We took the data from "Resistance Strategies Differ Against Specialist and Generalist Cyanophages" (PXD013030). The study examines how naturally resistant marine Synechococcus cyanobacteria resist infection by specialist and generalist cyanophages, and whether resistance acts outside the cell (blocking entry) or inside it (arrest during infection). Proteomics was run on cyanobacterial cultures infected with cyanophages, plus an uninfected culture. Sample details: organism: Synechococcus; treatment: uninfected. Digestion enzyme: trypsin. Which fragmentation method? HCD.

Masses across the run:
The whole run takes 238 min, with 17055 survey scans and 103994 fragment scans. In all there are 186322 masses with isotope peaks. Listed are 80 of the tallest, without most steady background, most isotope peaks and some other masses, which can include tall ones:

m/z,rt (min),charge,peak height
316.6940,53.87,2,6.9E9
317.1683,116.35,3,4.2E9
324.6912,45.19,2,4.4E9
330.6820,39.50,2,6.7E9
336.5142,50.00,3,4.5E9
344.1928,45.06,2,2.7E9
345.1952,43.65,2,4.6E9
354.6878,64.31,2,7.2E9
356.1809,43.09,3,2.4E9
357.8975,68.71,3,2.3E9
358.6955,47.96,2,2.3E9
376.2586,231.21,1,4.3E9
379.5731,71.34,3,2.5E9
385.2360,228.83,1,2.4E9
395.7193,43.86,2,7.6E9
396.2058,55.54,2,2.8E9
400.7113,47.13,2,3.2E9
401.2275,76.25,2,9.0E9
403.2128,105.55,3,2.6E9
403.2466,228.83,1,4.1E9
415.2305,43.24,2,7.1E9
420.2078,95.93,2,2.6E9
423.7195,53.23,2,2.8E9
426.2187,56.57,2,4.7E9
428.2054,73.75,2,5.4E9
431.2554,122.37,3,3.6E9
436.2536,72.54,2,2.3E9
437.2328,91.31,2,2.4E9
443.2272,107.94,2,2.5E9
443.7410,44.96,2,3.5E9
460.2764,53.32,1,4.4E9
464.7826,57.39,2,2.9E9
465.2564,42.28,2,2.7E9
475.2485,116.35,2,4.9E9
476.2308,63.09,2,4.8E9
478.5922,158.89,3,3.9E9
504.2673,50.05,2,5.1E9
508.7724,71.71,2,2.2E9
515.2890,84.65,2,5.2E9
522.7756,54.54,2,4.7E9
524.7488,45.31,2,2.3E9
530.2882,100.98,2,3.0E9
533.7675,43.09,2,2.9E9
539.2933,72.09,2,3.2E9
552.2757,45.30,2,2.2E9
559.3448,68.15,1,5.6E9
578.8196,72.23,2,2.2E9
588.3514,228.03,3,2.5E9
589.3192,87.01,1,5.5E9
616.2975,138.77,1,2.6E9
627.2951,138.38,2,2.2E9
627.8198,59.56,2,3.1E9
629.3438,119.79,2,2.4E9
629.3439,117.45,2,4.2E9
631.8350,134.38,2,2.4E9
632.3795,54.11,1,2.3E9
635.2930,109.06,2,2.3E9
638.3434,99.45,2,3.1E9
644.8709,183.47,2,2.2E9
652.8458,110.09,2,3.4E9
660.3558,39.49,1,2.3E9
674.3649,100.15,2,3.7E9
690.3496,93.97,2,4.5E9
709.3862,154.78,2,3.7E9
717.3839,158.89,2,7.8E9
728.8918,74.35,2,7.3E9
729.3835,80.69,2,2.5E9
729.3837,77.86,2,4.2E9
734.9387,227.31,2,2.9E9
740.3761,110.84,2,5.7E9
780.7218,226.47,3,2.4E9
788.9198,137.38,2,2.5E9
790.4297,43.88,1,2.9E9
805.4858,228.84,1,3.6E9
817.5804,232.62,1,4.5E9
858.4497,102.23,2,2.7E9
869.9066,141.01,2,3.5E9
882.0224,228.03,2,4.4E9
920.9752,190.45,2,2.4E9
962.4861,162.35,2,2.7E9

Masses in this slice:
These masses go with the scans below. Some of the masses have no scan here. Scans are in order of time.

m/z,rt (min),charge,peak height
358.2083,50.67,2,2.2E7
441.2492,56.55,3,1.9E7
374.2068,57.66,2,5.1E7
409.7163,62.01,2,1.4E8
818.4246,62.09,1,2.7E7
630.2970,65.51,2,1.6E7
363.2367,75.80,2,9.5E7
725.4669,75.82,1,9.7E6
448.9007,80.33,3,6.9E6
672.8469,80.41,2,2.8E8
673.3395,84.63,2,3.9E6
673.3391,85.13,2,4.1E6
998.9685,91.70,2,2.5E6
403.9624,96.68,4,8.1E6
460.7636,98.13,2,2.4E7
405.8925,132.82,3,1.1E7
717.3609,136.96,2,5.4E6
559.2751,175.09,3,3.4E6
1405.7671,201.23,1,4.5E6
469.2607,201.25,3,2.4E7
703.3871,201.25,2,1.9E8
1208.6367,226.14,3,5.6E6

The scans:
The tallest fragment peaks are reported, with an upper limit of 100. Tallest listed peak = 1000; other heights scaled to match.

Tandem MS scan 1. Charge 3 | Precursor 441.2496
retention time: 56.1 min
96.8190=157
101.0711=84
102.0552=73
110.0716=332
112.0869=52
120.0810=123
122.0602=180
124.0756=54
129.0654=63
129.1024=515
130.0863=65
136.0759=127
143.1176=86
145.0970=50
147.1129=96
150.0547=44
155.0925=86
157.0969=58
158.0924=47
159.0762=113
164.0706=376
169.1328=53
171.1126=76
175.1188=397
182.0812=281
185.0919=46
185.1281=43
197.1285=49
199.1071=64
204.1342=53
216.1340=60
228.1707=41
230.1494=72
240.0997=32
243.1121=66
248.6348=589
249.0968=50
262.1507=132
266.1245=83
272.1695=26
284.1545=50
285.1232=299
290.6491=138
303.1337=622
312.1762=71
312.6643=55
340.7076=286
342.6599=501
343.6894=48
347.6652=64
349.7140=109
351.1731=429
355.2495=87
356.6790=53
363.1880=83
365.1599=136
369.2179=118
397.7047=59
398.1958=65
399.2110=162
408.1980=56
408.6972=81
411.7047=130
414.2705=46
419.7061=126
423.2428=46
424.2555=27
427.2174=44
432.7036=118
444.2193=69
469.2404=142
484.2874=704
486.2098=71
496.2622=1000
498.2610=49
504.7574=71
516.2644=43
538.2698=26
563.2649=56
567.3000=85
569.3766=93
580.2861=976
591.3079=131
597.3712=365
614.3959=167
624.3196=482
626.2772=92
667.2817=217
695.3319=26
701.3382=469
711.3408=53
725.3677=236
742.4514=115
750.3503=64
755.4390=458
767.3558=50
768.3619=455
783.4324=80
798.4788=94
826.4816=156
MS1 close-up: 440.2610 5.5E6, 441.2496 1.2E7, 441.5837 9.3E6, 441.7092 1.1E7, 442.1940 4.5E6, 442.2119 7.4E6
Peak labels: 496.2622 is y4 | 484.2874 is b4 | 248.6348 is y4²⁺ | 624.3196 is y6 | 755.4390 is b7 | 175.1188 is y1 | 597.3712 is b5 | 110.0716 is immonium H | 340.7076 is b6-H2O²⁺ | 725.3677 is y7 | 399.2110 is y3 | 826.4816 is b8 | 120.0810 is b2-NH3²⁺ | 369.2179 is b7-H2O²⁺ | 349.7140 is b6²⁺ | 798.4788 is a8 | 569.3766 is a5 | 567.3000 is y5 | 363.1880 is y7²⁺ | 102.0552 is immonium E | 312.1762 is y2 | 312.6643 is y6²⁺ | 112.0869 is immonium R-NH3 | 284.1545 is y5²⁺ | 158.0924 is y1-NH3
Possible identities:
#1 RVVEITGAPSHR 0.99

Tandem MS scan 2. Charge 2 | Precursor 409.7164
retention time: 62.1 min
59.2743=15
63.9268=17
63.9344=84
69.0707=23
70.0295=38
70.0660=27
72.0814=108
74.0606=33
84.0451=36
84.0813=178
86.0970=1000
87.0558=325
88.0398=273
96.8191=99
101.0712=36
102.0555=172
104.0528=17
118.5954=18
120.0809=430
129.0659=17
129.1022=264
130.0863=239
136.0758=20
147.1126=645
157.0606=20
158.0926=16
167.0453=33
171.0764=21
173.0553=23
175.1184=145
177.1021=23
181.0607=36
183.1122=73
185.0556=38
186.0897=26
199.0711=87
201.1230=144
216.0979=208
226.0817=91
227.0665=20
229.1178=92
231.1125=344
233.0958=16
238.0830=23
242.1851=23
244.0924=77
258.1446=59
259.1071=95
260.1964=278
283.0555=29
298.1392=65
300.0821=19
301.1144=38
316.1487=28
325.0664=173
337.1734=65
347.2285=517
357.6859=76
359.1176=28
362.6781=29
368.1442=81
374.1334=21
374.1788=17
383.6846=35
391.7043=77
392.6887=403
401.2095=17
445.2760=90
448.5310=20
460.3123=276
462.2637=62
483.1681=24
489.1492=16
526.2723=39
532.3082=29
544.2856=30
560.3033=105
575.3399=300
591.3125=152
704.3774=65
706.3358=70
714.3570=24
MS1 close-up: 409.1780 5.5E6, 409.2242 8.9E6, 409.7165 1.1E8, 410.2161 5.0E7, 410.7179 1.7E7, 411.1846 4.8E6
Peak labels: 86.0970 is immonium L/I | 147.1126 is y1 | 347.2285 is y3 | 87.0558 is a1 | 575.3399 is y5 | 260.1964 is y2 | 460.3123 is y4 | 88.0398 is immonium D | 129.1022 is y1-H2O | 130.0863 is y1-NH3 | 216.0979 is a2 | 84.0813 is immonium K-NH3 | 102.0555 is immonium E | 201.1230 is int IS | 229.1178 is int DI | 226.0817 is b2-H2O | 244.0924 is b2 | 183.1122 is int IS-H2O | 704.3774 is y6 | 298.1392 is int DIS-H2O | 84.0451 is immonium E-H2O | 359.1176 is b3 | 316.1487 is int DIS | 242.1851 is y2-H2O | 227.0665 is b2-NH3
Possible identities:
#1 NEDISLK 0.99

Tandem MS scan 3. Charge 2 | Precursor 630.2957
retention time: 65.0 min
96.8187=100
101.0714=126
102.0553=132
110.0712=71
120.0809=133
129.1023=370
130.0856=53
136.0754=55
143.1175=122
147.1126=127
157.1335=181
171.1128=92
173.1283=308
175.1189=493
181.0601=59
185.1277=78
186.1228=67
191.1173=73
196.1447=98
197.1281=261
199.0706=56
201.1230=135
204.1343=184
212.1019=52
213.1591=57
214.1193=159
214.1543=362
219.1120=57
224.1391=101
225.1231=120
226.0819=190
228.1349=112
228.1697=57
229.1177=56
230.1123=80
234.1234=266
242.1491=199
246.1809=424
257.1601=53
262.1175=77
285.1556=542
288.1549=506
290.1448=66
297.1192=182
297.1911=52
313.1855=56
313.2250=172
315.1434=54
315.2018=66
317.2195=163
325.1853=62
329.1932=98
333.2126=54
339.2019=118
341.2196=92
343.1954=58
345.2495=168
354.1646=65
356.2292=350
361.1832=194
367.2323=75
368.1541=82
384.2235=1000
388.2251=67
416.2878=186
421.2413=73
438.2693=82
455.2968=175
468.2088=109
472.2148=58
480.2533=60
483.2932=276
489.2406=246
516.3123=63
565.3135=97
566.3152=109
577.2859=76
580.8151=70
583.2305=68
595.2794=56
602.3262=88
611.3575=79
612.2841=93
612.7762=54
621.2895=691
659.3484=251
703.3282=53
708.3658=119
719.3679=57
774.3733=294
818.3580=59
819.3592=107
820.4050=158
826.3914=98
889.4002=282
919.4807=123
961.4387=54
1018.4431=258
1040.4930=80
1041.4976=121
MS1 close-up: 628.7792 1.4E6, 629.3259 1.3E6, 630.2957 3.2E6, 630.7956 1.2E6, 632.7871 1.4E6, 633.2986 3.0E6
Peak labels: no assignments
Possible identities: unidentified

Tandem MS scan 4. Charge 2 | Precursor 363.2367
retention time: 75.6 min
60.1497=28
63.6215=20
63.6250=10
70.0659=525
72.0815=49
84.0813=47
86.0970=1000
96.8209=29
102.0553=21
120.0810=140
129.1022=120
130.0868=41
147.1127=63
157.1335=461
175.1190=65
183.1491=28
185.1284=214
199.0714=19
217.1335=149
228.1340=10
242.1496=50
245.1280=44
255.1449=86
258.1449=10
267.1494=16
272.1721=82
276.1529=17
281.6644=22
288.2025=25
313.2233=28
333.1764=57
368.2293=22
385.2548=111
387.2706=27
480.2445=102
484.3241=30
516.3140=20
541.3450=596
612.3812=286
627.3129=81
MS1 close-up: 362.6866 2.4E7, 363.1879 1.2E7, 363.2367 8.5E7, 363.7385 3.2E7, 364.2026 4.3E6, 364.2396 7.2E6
Peak labels: 86.0970 is immonium L/I | 541.3450 is y5 | 70.0659 is immonium P | 157.1335 is a2 | 612.3812 is y6 | 185.1284 is b2 | 385.2548 is y3 | 255.1449 is y2-NH3 | 272.1721 is y2 | 175.1190 is y1 | 242.1496 is b3 | 72.0815 is immonium V | 484.3241 is y4 | 368.2293 is y3-NH3 | 228.1340 is int AGV
Possible identities:
#1 LAGVLPR 0.99

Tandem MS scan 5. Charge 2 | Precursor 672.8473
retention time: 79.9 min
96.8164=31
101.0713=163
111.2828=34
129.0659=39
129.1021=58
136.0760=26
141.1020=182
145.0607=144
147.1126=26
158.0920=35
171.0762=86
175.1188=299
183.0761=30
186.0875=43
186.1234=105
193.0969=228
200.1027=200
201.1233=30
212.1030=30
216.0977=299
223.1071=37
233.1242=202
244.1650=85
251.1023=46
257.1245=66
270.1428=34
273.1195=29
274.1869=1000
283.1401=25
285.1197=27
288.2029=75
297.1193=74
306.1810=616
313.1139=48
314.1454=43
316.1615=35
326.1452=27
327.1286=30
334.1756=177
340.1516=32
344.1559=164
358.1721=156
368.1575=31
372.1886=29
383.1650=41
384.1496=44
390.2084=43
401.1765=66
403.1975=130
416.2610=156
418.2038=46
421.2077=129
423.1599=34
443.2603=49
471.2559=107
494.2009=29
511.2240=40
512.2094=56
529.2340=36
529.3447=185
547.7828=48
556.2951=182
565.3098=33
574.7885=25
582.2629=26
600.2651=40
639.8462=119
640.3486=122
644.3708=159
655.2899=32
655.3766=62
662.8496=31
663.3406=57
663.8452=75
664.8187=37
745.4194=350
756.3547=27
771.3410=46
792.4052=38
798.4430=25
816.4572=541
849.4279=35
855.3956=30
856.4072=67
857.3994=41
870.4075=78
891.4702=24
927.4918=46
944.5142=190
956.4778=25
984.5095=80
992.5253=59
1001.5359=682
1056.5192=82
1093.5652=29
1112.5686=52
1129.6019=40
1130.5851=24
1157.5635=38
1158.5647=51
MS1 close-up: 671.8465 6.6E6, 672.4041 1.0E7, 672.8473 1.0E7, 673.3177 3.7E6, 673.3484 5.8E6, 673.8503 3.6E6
Peak labels: 1001.5359 is y9 | 816.4572 is y7 | 745.4194 is y6 | 216.0977 is b3 | 175.1188 is y1 | 200.1027 is int AQ | 944.5142 is y8 | 529.3447 is y4 | 556.2951 is y10-H2O²⁺ | 344.1559 is b4 | 101.0713 is immonium Q | 644.3708 is y5 | 358.1721 is int GQAT | 416.2610 is y3 | 145.0607 is b2 | 984.5095 is y9-NH3 | 663.8452 is p-H2O²⁺ | 288.2029 is y2 | 401.1765 is b5 | 257.1245 is int GAQ | 512.2094 is b6-NH3 | 1112.5686 is y10-NH3 | 927.4918 is y8-NH3 | 384.1496 is b5-NH3 | 186.0875 is int QG | 314.1454 is int QGQ | 383.1650 is b5-H2O | 511.2240 is b6-H2O | 1129.6019 is y10 | 129.0659 is int GA | 529.2340 is b6 | 158.0920 is y1-NH3 | 316.1615 is a4 | 327.1286 is b4-NH3 | 326.1452 is b4-H2O | 582.2629 is b7-H2O | 798.4430 is y7-H2O
Possible identities:
#1 SGAQGQATDIQIR 0.99

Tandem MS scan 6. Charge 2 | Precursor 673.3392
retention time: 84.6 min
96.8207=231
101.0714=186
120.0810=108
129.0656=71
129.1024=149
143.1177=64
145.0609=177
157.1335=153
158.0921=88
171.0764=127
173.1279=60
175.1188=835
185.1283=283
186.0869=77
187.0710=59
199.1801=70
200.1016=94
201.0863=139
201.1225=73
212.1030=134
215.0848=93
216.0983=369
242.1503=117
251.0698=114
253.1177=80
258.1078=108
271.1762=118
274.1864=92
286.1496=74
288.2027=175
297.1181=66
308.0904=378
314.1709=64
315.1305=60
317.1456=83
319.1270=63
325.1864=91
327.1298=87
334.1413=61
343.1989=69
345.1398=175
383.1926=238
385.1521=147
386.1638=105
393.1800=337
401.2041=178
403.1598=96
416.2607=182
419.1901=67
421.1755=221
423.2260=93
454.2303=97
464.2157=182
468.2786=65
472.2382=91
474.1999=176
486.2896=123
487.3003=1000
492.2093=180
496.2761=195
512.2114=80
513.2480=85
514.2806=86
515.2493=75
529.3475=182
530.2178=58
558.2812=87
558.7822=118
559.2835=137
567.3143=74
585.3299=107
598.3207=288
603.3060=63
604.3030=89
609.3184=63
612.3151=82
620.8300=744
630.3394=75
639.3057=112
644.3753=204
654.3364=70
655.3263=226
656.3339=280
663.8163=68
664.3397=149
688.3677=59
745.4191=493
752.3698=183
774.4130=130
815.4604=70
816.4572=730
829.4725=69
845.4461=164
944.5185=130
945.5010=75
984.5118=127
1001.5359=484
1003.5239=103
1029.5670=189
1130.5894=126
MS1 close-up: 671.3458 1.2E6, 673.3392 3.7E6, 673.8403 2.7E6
Relative to scan 5, the neutral mass is about 0.98 Da heavier. Recurring here: scan 5's y2, y3, y4, y5, y6, y7, y8 and y9. Moved by the same mass: that scan's b4 to 345.1398, b6 to 530.2178, y10 to 1130.5894.
Peak labels: 175.1188 is y1 | 816.4572 is y7 | 745.4191 is y6 | 1001.5359 is y9 | 216.0983 is b3 | 644.3753 is y5 | 101.0714 is immonium Q | 416.2607 is y3 | 529.3475 is y4 | 401.2041 is int ATDI | 145.0609 is b2 | 345.1398 is b4 | 288.2027 is y2 | 664.3397 is p-H2O²⁺ | 944.5185 is y8 | 984.5118 is y9-NH3 | 1130.5894 is y10 | 271.1762 is y2-NH3 | 258.1078 is int GAQ[+0.9840] | 386.1638 is int AQ[+0.9840]GQ | 158.0921 is y1-NH3 | 327.1298 is b4-H2O | 317.1456 is a4 | 512.2114 is b6-H2O | 315.1305 is int Q[+0.9840]GQ | 530.2178 is b6
Possible identities:
#1 SGAQ[+0.9840]GQATDIQIR 0.99

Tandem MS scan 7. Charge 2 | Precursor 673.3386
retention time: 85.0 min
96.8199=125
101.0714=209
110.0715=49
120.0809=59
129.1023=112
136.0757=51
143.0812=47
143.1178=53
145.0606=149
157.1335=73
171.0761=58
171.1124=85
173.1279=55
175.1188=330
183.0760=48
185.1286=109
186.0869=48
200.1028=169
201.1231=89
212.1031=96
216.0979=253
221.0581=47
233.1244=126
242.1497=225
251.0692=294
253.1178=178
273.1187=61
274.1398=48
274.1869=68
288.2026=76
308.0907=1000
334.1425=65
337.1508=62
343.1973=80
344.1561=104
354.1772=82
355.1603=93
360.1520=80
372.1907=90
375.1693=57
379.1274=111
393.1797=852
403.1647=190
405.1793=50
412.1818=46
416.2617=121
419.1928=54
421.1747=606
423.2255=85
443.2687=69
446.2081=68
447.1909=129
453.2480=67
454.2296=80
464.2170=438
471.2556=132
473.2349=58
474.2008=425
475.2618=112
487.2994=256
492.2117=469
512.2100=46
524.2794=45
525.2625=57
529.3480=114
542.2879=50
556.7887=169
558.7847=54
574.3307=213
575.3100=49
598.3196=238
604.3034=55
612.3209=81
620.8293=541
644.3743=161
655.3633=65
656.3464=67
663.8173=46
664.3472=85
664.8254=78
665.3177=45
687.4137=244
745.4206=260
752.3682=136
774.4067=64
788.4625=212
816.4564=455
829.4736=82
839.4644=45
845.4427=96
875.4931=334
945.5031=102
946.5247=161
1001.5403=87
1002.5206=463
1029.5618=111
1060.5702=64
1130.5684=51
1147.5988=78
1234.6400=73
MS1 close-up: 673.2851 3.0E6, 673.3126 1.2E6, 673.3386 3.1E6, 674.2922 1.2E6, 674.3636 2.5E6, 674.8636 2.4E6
The same precursor as scan 6 and at about the same time. A modification may sit on another residue here, which would move the fragments between the two sites. Shared peaks include scan 6's b3, y1, y2, y3, y4, y5, y6 and y7.
Peak labels: 1002.5206 is y9 | 816.4564 is y7 | 175.1188 is y1 | 745.4206 is y6 | 216.0979 is b3 | 101.0714 is immonium Q | 556.7887 is y10-H2O²⁺ | 644.3743 is y5 | 145.0606 is b2 | 416.2617 is y3 | 529.3480 is y4 | 344.1561 is b4 | 945.5031 is y8 | 664.8254 is p-NH3²⁺ | 288.2026 is y2 | 512.2100 is b6-H2O
Possible identities:
#1 SGAQGQ[+0.9840]ATDIQIR 0.99

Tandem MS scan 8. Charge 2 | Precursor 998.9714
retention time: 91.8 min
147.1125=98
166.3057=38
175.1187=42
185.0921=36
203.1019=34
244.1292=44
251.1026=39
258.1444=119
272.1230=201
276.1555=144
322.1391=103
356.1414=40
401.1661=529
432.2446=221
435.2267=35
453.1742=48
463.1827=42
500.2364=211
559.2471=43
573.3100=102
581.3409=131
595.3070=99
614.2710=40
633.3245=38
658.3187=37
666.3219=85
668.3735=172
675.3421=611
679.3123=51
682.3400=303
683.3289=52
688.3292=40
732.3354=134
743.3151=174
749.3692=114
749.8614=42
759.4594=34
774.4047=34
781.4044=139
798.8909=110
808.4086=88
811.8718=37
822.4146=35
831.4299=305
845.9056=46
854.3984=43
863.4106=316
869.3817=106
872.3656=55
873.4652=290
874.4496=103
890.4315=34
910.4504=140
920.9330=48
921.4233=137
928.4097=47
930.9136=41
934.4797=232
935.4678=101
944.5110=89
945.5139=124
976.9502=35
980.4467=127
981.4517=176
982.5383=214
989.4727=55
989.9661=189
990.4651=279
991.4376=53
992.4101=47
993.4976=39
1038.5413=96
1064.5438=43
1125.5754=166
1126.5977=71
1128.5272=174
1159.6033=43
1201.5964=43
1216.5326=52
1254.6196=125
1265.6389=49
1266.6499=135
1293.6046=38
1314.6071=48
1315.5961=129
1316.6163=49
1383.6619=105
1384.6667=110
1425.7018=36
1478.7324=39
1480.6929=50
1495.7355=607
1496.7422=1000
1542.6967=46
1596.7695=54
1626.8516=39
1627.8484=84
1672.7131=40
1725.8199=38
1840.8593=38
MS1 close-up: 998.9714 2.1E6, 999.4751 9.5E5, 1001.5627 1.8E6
Peak labels: 401.1661 is b3 | 863.4106 is y15²⁺ | 682.3400 is y6 | 990.4651 is p-NH3²⁺ | 432.2446 is y4 | 500.2364 is b4 | 272.1230 is b2 | 989.9661 is p-H2O²⁺ | 743.3151 is b6 | 1125.5754 is y10 | 276.1555 is y2 | 910.4504 is y8 | 781.4044 is y7 | 1315.5961 is b11 | 1254.6196 is y11 | 258.1444 is y2-H2O | 798.8909 is y14²⁺ | 1384.6667 is y12 isotope | 1383.6619 is y12 | 595.3070 is y5 | 147.1125 is y1 | 1038.5413 is y9 | 872.3656 is b7 | 1596.7695 is y14 | 1216.5326 is b10 | 683.3289 is y12-H2O²⁺ | 1480.6929 is y13-NH3 | 920.9330 is y16²⁺ | 244.1292 is a2 | 854.3984 is y15-H2O²⁺ | 614.2710 is b5 | 1840.8593 is y16 | 1725.8199 is y15 | 811.8718 is b14²⁺
Possible identities:
#1 [+57.0215]-VDEVNEESKEVSYGVEK 0.90

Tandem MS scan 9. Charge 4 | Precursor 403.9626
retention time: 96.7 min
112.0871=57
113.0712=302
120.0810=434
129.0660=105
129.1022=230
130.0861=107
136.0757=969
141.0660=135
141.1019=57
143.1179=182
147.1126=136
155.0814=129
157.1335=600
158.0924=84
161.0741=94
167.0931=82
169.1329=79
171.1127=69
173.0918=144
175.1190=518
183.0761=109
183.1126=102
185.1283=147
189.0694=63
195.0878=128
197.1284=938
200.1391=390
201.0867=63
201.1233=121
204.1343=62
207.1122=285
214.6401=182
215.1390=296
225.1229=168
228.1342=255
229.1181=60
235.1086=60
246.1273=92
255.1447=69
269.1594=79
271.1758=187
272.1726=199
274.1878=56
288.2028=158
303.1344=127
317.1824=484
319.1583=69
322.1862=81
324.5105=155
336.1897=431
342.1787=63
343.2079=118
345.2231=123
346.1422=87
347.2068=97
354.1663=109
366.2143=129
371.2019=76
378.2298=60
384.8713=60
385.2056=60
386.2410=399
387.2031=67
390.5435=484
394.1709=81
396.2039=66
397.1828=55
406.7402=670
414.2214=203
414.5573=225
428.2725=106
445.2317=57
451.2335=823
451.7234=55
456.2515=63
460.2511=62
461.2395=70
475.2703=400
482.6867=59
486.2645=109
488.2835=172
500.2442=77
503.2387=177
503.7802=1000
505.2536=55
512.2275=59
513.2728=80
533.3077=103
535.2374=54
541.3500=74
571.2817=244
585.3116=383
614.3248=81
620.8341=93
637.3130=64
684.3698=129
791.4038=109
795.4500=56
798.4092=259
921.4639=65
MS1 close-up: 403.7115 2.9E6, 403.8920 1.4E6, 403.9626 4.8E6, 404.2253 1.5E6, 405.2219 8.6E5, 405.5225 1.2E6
Peak labels: 503.7802 is y9²⁺ | 136.0757 is immonium Y | 406.7402 is y7²⁺ | 175.1190 is y1 | 390.5435 is y10³⁺ | 317.1824 is y8³⁺ | 336.1897 is y9³⁺ | 475.2703 is y8²⁺ | 585.3116 is y10²⁺ | 215.1390 is a2 | 414.5573 is y11³⁺ isotope | 414.2214 is y11³⁺ | 272.1726 is y2 | 214.6401 is y3²⁺ | 225.1229 is b2-H2O | 354.1663 is b3-H2O | 428.2725 is y3 | 620.8341 is y11²⁺ | 158.0924 is y1-NH3 | 371.2019 is int VDR | 255.1447 is y2-NH3 | 378.2298 is y6²⁺ | 385.2056 is int GLVD | 112.0871 is immonium R-NH3 | 795.4500 is y7-NH3
Possible identities:
#1 ELEAYGHGLVDRPR selected as M+1 0.99

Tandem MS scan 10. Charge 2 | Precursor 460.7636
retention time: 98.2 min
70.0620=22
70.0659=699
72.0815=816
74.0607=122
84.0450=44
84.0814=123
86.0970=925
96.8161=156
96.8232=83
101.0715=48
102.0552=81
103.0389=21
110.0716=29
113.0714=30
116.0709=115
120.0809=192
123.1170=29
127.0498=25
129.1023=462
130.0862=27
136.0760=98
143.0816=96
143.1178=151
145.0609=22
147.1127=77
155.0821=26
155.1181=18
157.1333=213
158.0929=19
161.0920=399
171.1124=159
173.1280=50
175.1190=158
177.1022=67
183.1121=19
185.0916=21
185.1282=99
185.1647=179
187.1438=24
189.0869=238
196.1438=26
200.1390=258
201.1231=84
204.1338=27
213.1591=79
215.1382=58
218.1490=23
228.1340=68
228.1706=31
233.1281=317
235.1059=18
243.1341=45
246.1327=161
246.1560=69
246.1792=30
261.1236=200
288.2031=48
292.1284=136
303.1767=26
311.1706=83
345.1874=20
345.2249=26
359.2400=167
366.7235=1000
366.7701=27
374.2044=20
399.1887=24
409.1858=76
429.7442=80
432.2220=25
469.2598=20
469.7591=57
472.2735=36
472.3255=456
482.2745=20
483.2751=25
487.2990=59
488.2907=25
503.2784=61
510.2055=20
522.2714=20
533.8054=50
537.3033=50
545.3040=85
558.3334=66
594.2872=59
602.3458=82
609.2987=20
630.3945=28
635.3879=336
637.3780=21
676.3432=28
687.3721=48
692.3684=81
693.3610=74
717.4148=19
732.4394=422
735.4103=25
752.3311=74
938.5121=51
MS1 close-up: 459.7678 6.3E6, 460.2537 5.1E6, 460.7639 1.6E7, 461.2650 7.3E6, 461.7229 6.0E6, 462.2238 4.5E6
Peak labels: 366.7235 is y6²⁺ | 86.0970 is immonium L/I | 70.0659 is immonium P | 472.3255 is y4 | 732.4394 is y6 | 161.0920 is a2 | 635.3879 is y5 | 233.1281 is int PY-CO | 189.0869 is b2 | 157.1333 is int LA-CO | 261.1236 is int PY | 359.2400 is y3 | 175.1190 is y1 | 74.0607 is a1 | 185.1282 is int LA | 136.0760 is immonium Y | 246.1560 is y2 | 185.0916 is int SP | 374.2044 is int PYL | 158.0929 is y1-NH3
Possible identities:
#1 TSPYLLAR 0.99

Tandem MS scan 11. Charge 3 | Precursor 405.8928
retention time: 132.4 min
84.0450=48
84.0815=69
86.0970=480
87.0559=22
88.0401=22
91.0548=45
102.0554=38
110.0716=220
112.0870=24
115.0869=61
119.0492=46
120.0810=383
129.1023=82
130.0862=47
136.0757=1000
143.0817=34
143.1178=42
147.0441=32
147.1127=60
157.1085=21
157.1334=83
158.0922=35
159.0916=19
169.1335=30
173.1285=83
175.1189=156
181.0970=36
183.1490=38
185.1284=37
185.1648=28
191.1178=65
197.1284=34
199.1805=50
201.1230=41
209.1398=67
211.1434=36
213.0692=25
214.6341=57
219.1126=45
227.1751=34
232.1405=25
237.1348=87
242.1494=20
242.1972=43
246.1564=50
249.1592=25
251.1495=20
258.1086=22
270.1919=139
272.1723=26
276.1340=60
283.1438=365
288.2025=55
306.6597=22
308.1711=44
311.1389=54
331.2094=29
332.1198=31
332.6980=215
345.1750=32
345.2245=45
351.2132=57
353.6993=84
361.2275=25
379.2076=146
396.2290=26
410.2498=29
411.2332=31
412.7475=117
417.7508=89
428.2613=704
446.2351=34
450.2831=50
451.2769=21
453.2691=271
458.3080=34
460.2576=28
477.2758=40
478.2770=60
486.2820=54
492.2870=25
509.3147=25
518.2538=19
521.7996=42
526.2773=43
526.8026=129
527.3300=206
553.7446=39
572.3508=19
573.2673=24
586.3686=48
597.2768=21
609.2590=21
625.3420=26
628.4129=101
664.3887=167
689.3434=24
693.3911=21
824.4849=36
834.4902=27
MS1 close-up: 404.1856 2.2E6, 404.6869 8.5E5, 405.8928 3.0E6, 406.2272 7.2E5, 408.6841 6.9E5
Peak labels: 136.0757 is immonium Y | 428.2613 is y4 | 86.0970 is immonium L/I | 120.0810 is immonium F | 283.1438 is a2 | 453.2691 is y9²⁺ | 110.0716 is immonium H | 332.6980 is y6²⁺ | 527.3300 is y5 | 664.3887 is y6 | 175.1189 is y1 | 379.2076 is int AGIH | 526.8026 is y10²⁺ | 417.7508 is y8²⁺ | 237.1348 is int HV | 209.1398 is int HV-CO | 191.1178 is int FA-CO | 276.1340 is int FAG | 214.6341 is y4²⁺ | 311.1389 is b2 | 219.1126 is int FA | 308.1711 is int GIH | 158.0922 is y1-NH3 | 197.1284 is int VP | 345.1750 is b6²⁺ | 411.2332 is y4-NH3 | 169.1335 is int VP-CO | 410.2498 is y4-H2O | 331.2094 is y3 | 834.4902 is y8 | 232.1405 is y2 | 112.0870 is immonium R-NH3 | 689.3434 is b6 | 157.1085 is y1-H2O | 251.1495 is int IH | 242.1494 is int AGI
Possible identities:
#1 YFAGIHVPVGR 0.99

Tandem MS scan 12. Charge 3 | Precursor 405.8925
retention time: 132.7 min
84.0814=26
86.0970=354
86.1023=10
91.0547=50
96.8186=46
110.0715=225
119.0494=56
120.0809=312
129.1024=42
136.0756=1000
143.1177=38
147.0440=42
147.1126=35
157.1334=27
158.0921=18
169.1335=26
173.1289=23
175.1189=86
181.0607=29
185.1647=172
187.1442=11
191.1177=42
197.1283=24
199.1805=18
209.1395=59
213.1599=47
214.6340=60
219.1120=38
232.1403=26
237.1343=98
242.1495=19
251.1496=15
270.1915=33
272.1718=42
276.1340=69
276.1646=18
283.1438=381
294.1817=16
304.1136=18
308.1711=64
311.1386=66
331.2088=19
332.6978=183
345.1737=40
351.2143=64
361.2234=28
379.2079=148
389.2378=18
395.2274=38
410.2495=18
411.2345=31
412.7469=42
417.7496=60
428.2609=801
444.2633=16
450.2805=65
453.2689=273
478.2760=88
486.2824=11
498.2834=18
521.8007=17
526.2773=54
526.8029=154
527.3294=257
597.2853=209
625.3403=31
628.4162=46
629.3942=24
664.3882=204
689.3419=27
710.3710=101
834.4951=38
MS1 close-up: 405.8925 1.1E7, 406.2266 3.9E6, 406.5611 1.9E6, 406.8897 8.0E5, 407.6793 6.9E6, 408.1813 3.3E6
The same precursor as scan 11 and at about the same time. Shared peaks include that scan's y4²⁺, y5, y6, y6²⁺, y8, y8²⁺, y9²⁺ and y10²⁺.
Peak labels: 136.0756 is immonium Y | 428.2609 is y4 | 283.1438 is a2 | 86.0970 is immonium L/I | 120.0809 is immonium F | 453.2689 is y9²⁺ | 527.3294 is y5 | 110.0715 is immonium H | 664.3882 is y6 | 332.6978 is y6²⁺ | 526.8029 is y10²⁺ | 379.2079 is int AGIH | 237.1343 is int HV | 175.1189 is y1 | 276.1340 is int FAG | 311.1386 is b2 | 308.1711 is int GIH | 214.6340 is y4²⁺ | 417.7496 is y8²⁺ | 209.1395 is int HV-CO | 191.1177 is int FA-CO | 345.1737 is b6²⁺ | 219.1120 is int FA | 834.4951 is y8 | 411.2345 is y4-NH3 | 689.3419 is b6 | 169.1335 is int VP-CO | 232.1403 is y2 | 197.1283 is int VP | 331.2088 is y3 | 242.1495 is int AGI | 389.2378 is y7²⁺ | 158.0921 is y1-NH3 | 410.2495 is y4-H2O | 251.1496 is int IH
Possible identities:
#1 YFAGIHVPVGR 0.99

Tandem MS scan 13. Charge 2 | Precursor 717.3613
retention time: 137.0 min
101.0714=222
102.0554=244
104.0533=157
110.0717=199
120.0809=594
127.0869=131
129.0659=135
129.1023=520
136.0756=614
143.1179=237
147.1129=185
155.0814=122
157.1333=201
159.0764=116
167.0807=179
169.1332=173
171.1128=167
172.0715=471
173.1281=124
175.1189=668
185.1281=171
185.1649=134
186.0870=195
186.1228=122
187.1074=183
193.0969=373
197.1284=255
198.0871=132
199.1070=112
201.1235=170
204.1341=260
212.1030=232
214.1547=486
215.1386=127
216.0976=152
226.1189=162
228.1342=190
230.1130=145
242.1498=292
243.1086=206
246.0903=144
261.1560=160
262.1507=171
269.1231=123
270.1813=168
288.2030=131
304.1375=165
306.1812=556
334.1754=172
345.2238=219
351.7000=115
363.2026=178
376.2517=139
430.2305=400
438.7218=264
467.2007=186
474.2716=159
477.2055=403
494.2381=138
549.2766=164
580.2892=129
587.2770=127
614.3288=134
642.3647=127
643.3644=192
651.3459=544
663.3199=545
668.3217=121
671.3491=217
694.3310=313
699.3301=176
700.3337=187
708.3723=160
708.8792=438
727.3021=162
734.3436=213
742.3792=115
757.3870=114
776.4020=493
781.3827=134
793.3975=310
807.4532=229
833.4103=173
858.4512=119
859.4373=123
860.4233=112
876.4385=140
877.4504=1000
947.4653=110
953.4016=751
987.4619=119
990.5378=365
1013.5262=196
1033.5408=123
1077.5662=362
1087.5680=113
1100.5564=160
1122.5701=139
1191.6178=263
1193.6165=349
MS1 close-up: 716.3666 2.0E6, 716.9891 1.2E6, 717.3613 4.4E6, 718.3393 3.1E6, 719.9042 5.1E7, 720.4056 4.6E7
Peak labels: 877.4504 is y7 | 175.1189 is y1 | 663.3199 is y5 | 776.4020 is y6 | 172.0715 is b2 | 990.5378 is y8 | 1077.5662 is y9 | 1191.6178 is y10 | 243.1086 is b3 | 363.2026 is y3 | 262.1507 is y2 | 549.2766 is y4 | 859.4373 is y7-H2O | 860.4233 is y7-NH3
Possible identities:
#1 GNANSLTINWTSR 0.99

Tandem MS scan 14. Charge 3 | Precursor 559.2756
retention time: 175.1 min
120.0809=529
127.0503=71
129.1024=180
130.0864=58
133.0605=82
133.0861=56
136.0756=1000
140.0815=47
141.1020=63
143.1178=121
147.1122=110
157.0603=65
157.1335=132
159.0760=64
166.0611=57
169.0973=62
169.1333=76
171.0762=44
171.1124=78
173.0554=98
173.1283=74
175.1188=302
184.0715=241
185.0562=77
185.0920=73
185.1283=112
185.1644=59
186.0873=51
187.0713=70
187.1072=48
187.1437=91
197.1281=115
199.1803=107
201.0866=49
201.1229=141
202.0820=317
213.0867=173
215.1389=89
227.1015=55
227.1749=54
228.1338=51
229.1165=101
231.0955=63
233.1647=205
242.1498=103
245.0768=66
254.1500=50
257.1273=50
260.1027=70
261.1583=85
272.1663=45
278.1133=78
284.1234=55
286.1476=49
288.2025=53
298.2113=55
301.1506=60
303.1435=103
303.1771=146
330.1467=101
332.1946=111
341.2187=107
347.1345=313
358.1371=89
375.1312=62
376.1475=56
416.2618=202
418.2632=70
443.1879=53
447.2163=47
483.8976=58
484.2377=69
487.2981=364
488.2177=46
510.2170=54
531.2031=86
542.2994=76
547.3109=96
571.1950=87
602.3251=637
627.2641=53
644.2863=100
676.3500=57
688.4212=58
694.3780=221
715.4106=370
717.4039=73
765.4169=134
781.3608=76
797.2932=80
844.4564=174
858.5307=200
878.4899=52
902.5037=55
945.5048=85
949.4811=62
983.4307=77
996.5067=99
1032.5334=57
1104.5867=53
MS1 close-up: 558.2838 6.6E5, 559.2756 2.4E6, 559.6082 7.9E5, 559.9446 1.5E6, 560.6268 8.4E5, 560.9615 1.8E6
Peak labels: 602.3251 is y5 | 715.4106 is y6 | 487.2981 is y4 | 202.0820 is b2 | 175.1188 is y1 | 184.0715 is b2-H2O | 416.2618 is y3 | 844.4564 is y7 | 303.1771 is y2 | 644.2863 is b6 | 531.2031 is b5 | 945.5048 is y8 | 185.0562 is b2-NH3 | 301.1506 is b3 | 1032.5334 is y9 | 284.1234 is b3-NH3 | 627.2641 is b6-NH3 | 286.1476 is y2-NH3
Possible identities:
#1 SNVDDLSTELDALQR 0.99

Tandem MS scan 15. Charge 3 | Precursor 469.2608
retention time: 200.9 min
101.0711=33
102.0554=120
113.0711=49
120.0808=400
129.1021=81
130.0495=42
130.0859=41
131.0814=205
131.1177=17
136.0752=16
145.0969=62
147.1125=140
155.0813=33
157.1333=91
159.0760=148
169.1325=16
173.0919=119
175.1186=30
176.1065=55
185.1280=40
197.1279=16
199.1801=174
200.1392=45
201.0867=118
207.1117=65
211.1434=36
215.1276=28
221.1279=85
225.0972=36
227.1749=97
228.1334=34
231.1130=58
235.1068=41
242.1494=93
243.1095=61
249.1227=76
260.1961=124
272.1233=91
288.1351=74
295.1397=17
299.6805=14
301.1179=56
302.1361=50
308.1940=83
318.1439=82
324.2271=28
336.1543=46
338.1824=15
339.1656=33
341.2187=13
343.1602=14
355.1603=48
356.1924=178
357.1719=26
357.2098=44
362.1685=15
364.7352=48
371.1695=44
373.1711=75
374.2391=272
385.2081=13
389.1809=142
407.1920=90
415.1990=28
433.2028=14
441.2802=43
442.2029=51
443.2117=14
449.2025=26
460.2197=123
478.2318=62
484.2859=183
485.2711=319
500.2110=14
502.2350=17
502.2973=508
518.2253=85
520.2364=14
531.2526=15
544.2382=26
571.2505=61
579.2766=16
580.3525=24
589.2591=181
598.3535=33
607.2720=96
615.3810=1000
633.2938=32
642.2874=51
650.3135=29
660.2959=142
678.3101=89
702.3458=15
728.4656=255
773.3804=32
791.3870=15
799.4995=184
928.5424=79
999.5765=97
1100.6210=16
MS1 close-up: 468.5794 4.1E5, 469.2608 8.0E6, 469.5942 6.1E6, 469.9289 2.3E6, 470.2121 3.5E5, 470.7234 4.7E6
Peak labels: 615.3810 is y5 | 502.2973 is y4 | 120.0808 is immonium F | 485.2711 is y4-NH3 | 374.2391 is y3 | 728.4656 is y6 | 131.0814 is a2 | 799.4995 is y7 | 484.2859 is y4-H2O | 589.2591 is b6-H2O | 356.1924 is int LQN | 199.1801 is int LL-CO | 159.0760 is b2 | 660.2959 is b7-H2O | 389.1809 is b4-H2O | 147.1125 is y1 | 260.1961 is y2 | 460.2197 is b5-H2O | 102.0554 is immonium E | 173.0919 is int TA | 201.0867 is int AE | 227.1749 is int LL | 999.5765 is y9 | 607.2720 is b6 | 242.1494 is int LQ | 157.1333 is int AL-CO | 272.1233 is int AEA | 407.1920 is b4 | 678.3101 is b7 | 221.1279 is int FT-CO | 308.1940 is y5²⁺ | 318.1439 is int SFT-H2O | 129.1021 is y1-H2O | 928.5424 is y8 | 249.1227 is int FT | 373.1711 is int TAEA | 288.1351 is b3-H2O | 207.1117 is int SF-CO | 145.0969 is int TA-CO | 478.2318 is b5 | 243.1095 is int QN | 231.1130 is int FT-H2O | 302.1361 is int TAE | 364.7352 is y6²⁺ | 336.1543 is int SFT | 200.1392 is int NL-CO | 357.2098 is y3-NH3 | 130.0859 is y1-NH3 | 235.1068 is int SF | 185.1280 is int AL | 228.1334 is int NL | 101.0711 is immonium Q | 155.0813 is int TA-H2O | 598.3535 is y5-NH3 | 773.3804 is b8-H2O | 650.3135 is a7 | 449.2025 is int FTAE | 1100.6210 is y10 | 579.2766 is a6 | 791.3870 is b8 | 299.6805 is y5-NH3²⁺ | 385.2081 is int AEAL
Possible identities:
#1 ASFTAEALLQNLK 0.99

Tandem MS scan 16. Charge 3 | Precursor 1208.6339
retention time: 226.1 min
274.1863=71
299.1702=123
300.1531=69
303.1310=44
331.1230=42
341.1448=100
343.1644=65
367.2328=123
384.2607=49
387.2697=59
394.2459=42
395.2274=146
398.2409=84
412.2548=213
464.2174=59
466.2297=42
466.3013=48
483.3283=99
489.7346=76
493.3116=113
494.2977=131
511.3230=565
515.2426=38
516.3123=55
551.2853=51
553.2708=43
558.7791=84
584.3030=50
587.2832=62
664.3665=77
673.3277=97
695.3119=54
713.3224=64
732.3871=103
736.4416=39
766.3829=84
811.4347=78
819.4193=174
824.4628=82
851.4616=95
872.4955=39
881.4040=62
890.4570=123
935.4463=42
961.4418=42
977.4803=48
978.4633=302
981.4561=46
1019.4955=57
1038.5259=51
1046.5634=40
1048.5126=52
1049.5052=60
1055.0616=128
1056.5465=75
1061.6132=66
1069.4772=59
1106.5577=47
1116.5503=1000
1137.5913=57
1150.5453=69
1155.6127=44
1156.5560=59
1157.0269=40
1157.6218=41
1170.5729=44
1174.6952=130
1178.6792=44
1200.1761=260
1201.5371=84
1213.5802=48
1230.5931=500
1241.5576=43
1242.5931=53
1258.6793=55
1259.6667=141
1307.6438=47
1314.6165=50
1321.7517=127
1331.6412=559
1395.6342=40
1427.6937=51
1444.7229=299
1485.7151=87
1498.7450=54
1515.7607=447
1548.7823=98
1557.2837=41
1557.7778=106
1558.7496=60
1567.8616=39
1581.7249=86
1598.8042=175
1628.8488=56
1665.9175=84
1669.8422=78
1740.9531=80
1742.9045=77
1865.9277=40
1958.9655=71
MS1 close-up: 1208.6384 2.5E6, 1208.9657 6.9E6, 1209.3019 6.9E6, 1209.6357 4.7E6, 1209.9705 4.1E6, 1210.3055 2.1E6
Peak labels: 1116.5503 is y10 | 511.3230 is b5 | 1331.6412 is y12 | 1230.5931 is y11 | 1515.7607 is y14 | 1444.7229 is y13 | 412.2548 is b4 | 819.4193 is y7 | 395.2274 is b4-NH3 | 494.2977 is b5-NH3 | 1321.7517 is b12 | 299.1702 is b3 | 890.4570 is y8 | 367.2328 is int GIVP | 493.3116 is b5-H2O | 1557.7778 is y29²⁺ isotope | 732.3871 is y6 | 341.1448 is int PQD | 483.3283 is a5 | 1548.7823 is y29-NH3²⁺ | 851.4616 is b8 | 1665.9175 is b16 | 558.7791 is y10²⁺ | 664.3665 is int PQDPLL | 1958.9655 is y18 | 274.1863 is y2 | 387.2697 is y3 | 1019.4955 is y9 | 1628.8488 is y15 | 516.3123 is y4 | 1498.7450 is y14-NH3 | 551.2853 is int PQDPL | 1427.6937 is y13-NH3 | 1314.6165 is y12-NH3 | 384.2607 is a4 | 331.1230 is int SEN | 394.2459 is b4-H2O | 1557.2837 is y29²⁺
Possible identities:
#1 QIGIVPQDPLLFSGTVSENIALTNPEASSEEIVR 0.99

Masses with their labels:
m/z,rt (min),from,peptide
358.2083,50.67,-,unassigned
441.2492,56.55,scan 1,RVVEITGAPSHR
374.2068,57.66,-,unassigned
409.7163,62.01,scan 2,NEDISLK
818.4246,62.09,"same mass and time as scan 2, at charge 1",NEDISLK
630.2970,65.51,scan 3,unassigned
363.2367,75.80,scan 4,LAGVLPR
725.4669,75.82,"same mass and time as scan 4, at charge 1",LAGVLPR
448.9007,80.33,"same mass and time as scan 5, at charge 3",SGAQGQATDIQIR
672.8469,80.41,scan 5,SGAQGQATDIQIR
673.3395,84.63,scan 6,SGAQ[+0.9840]GQATDIQIR
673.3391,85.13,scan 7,SGAQGQ[+0.9840]ATDIQIR
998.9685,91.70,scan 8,[+57.0215]-VDEVNEESKEVSYGVEK
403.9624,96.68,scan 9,ELEAYGHGLVDRPR selected as M+1
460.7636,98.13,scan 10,TSPYLLAR
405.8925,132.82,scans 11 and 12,YFAGIHVPVGR
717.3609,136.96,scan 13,GNANSLTINWTSR
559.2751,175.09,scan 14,SNVDDLSTELDALQR
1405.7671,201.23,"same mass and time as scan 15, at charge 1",ASFTAEALLQNLK
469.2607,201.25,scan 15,ASFTAEALLQNLK
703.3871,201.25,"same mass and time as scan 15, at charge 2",ASFTAEALLQNLK
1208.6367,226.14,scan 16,QIGIVPQDPLLFSGTVSENIALTNPEASSEEIVR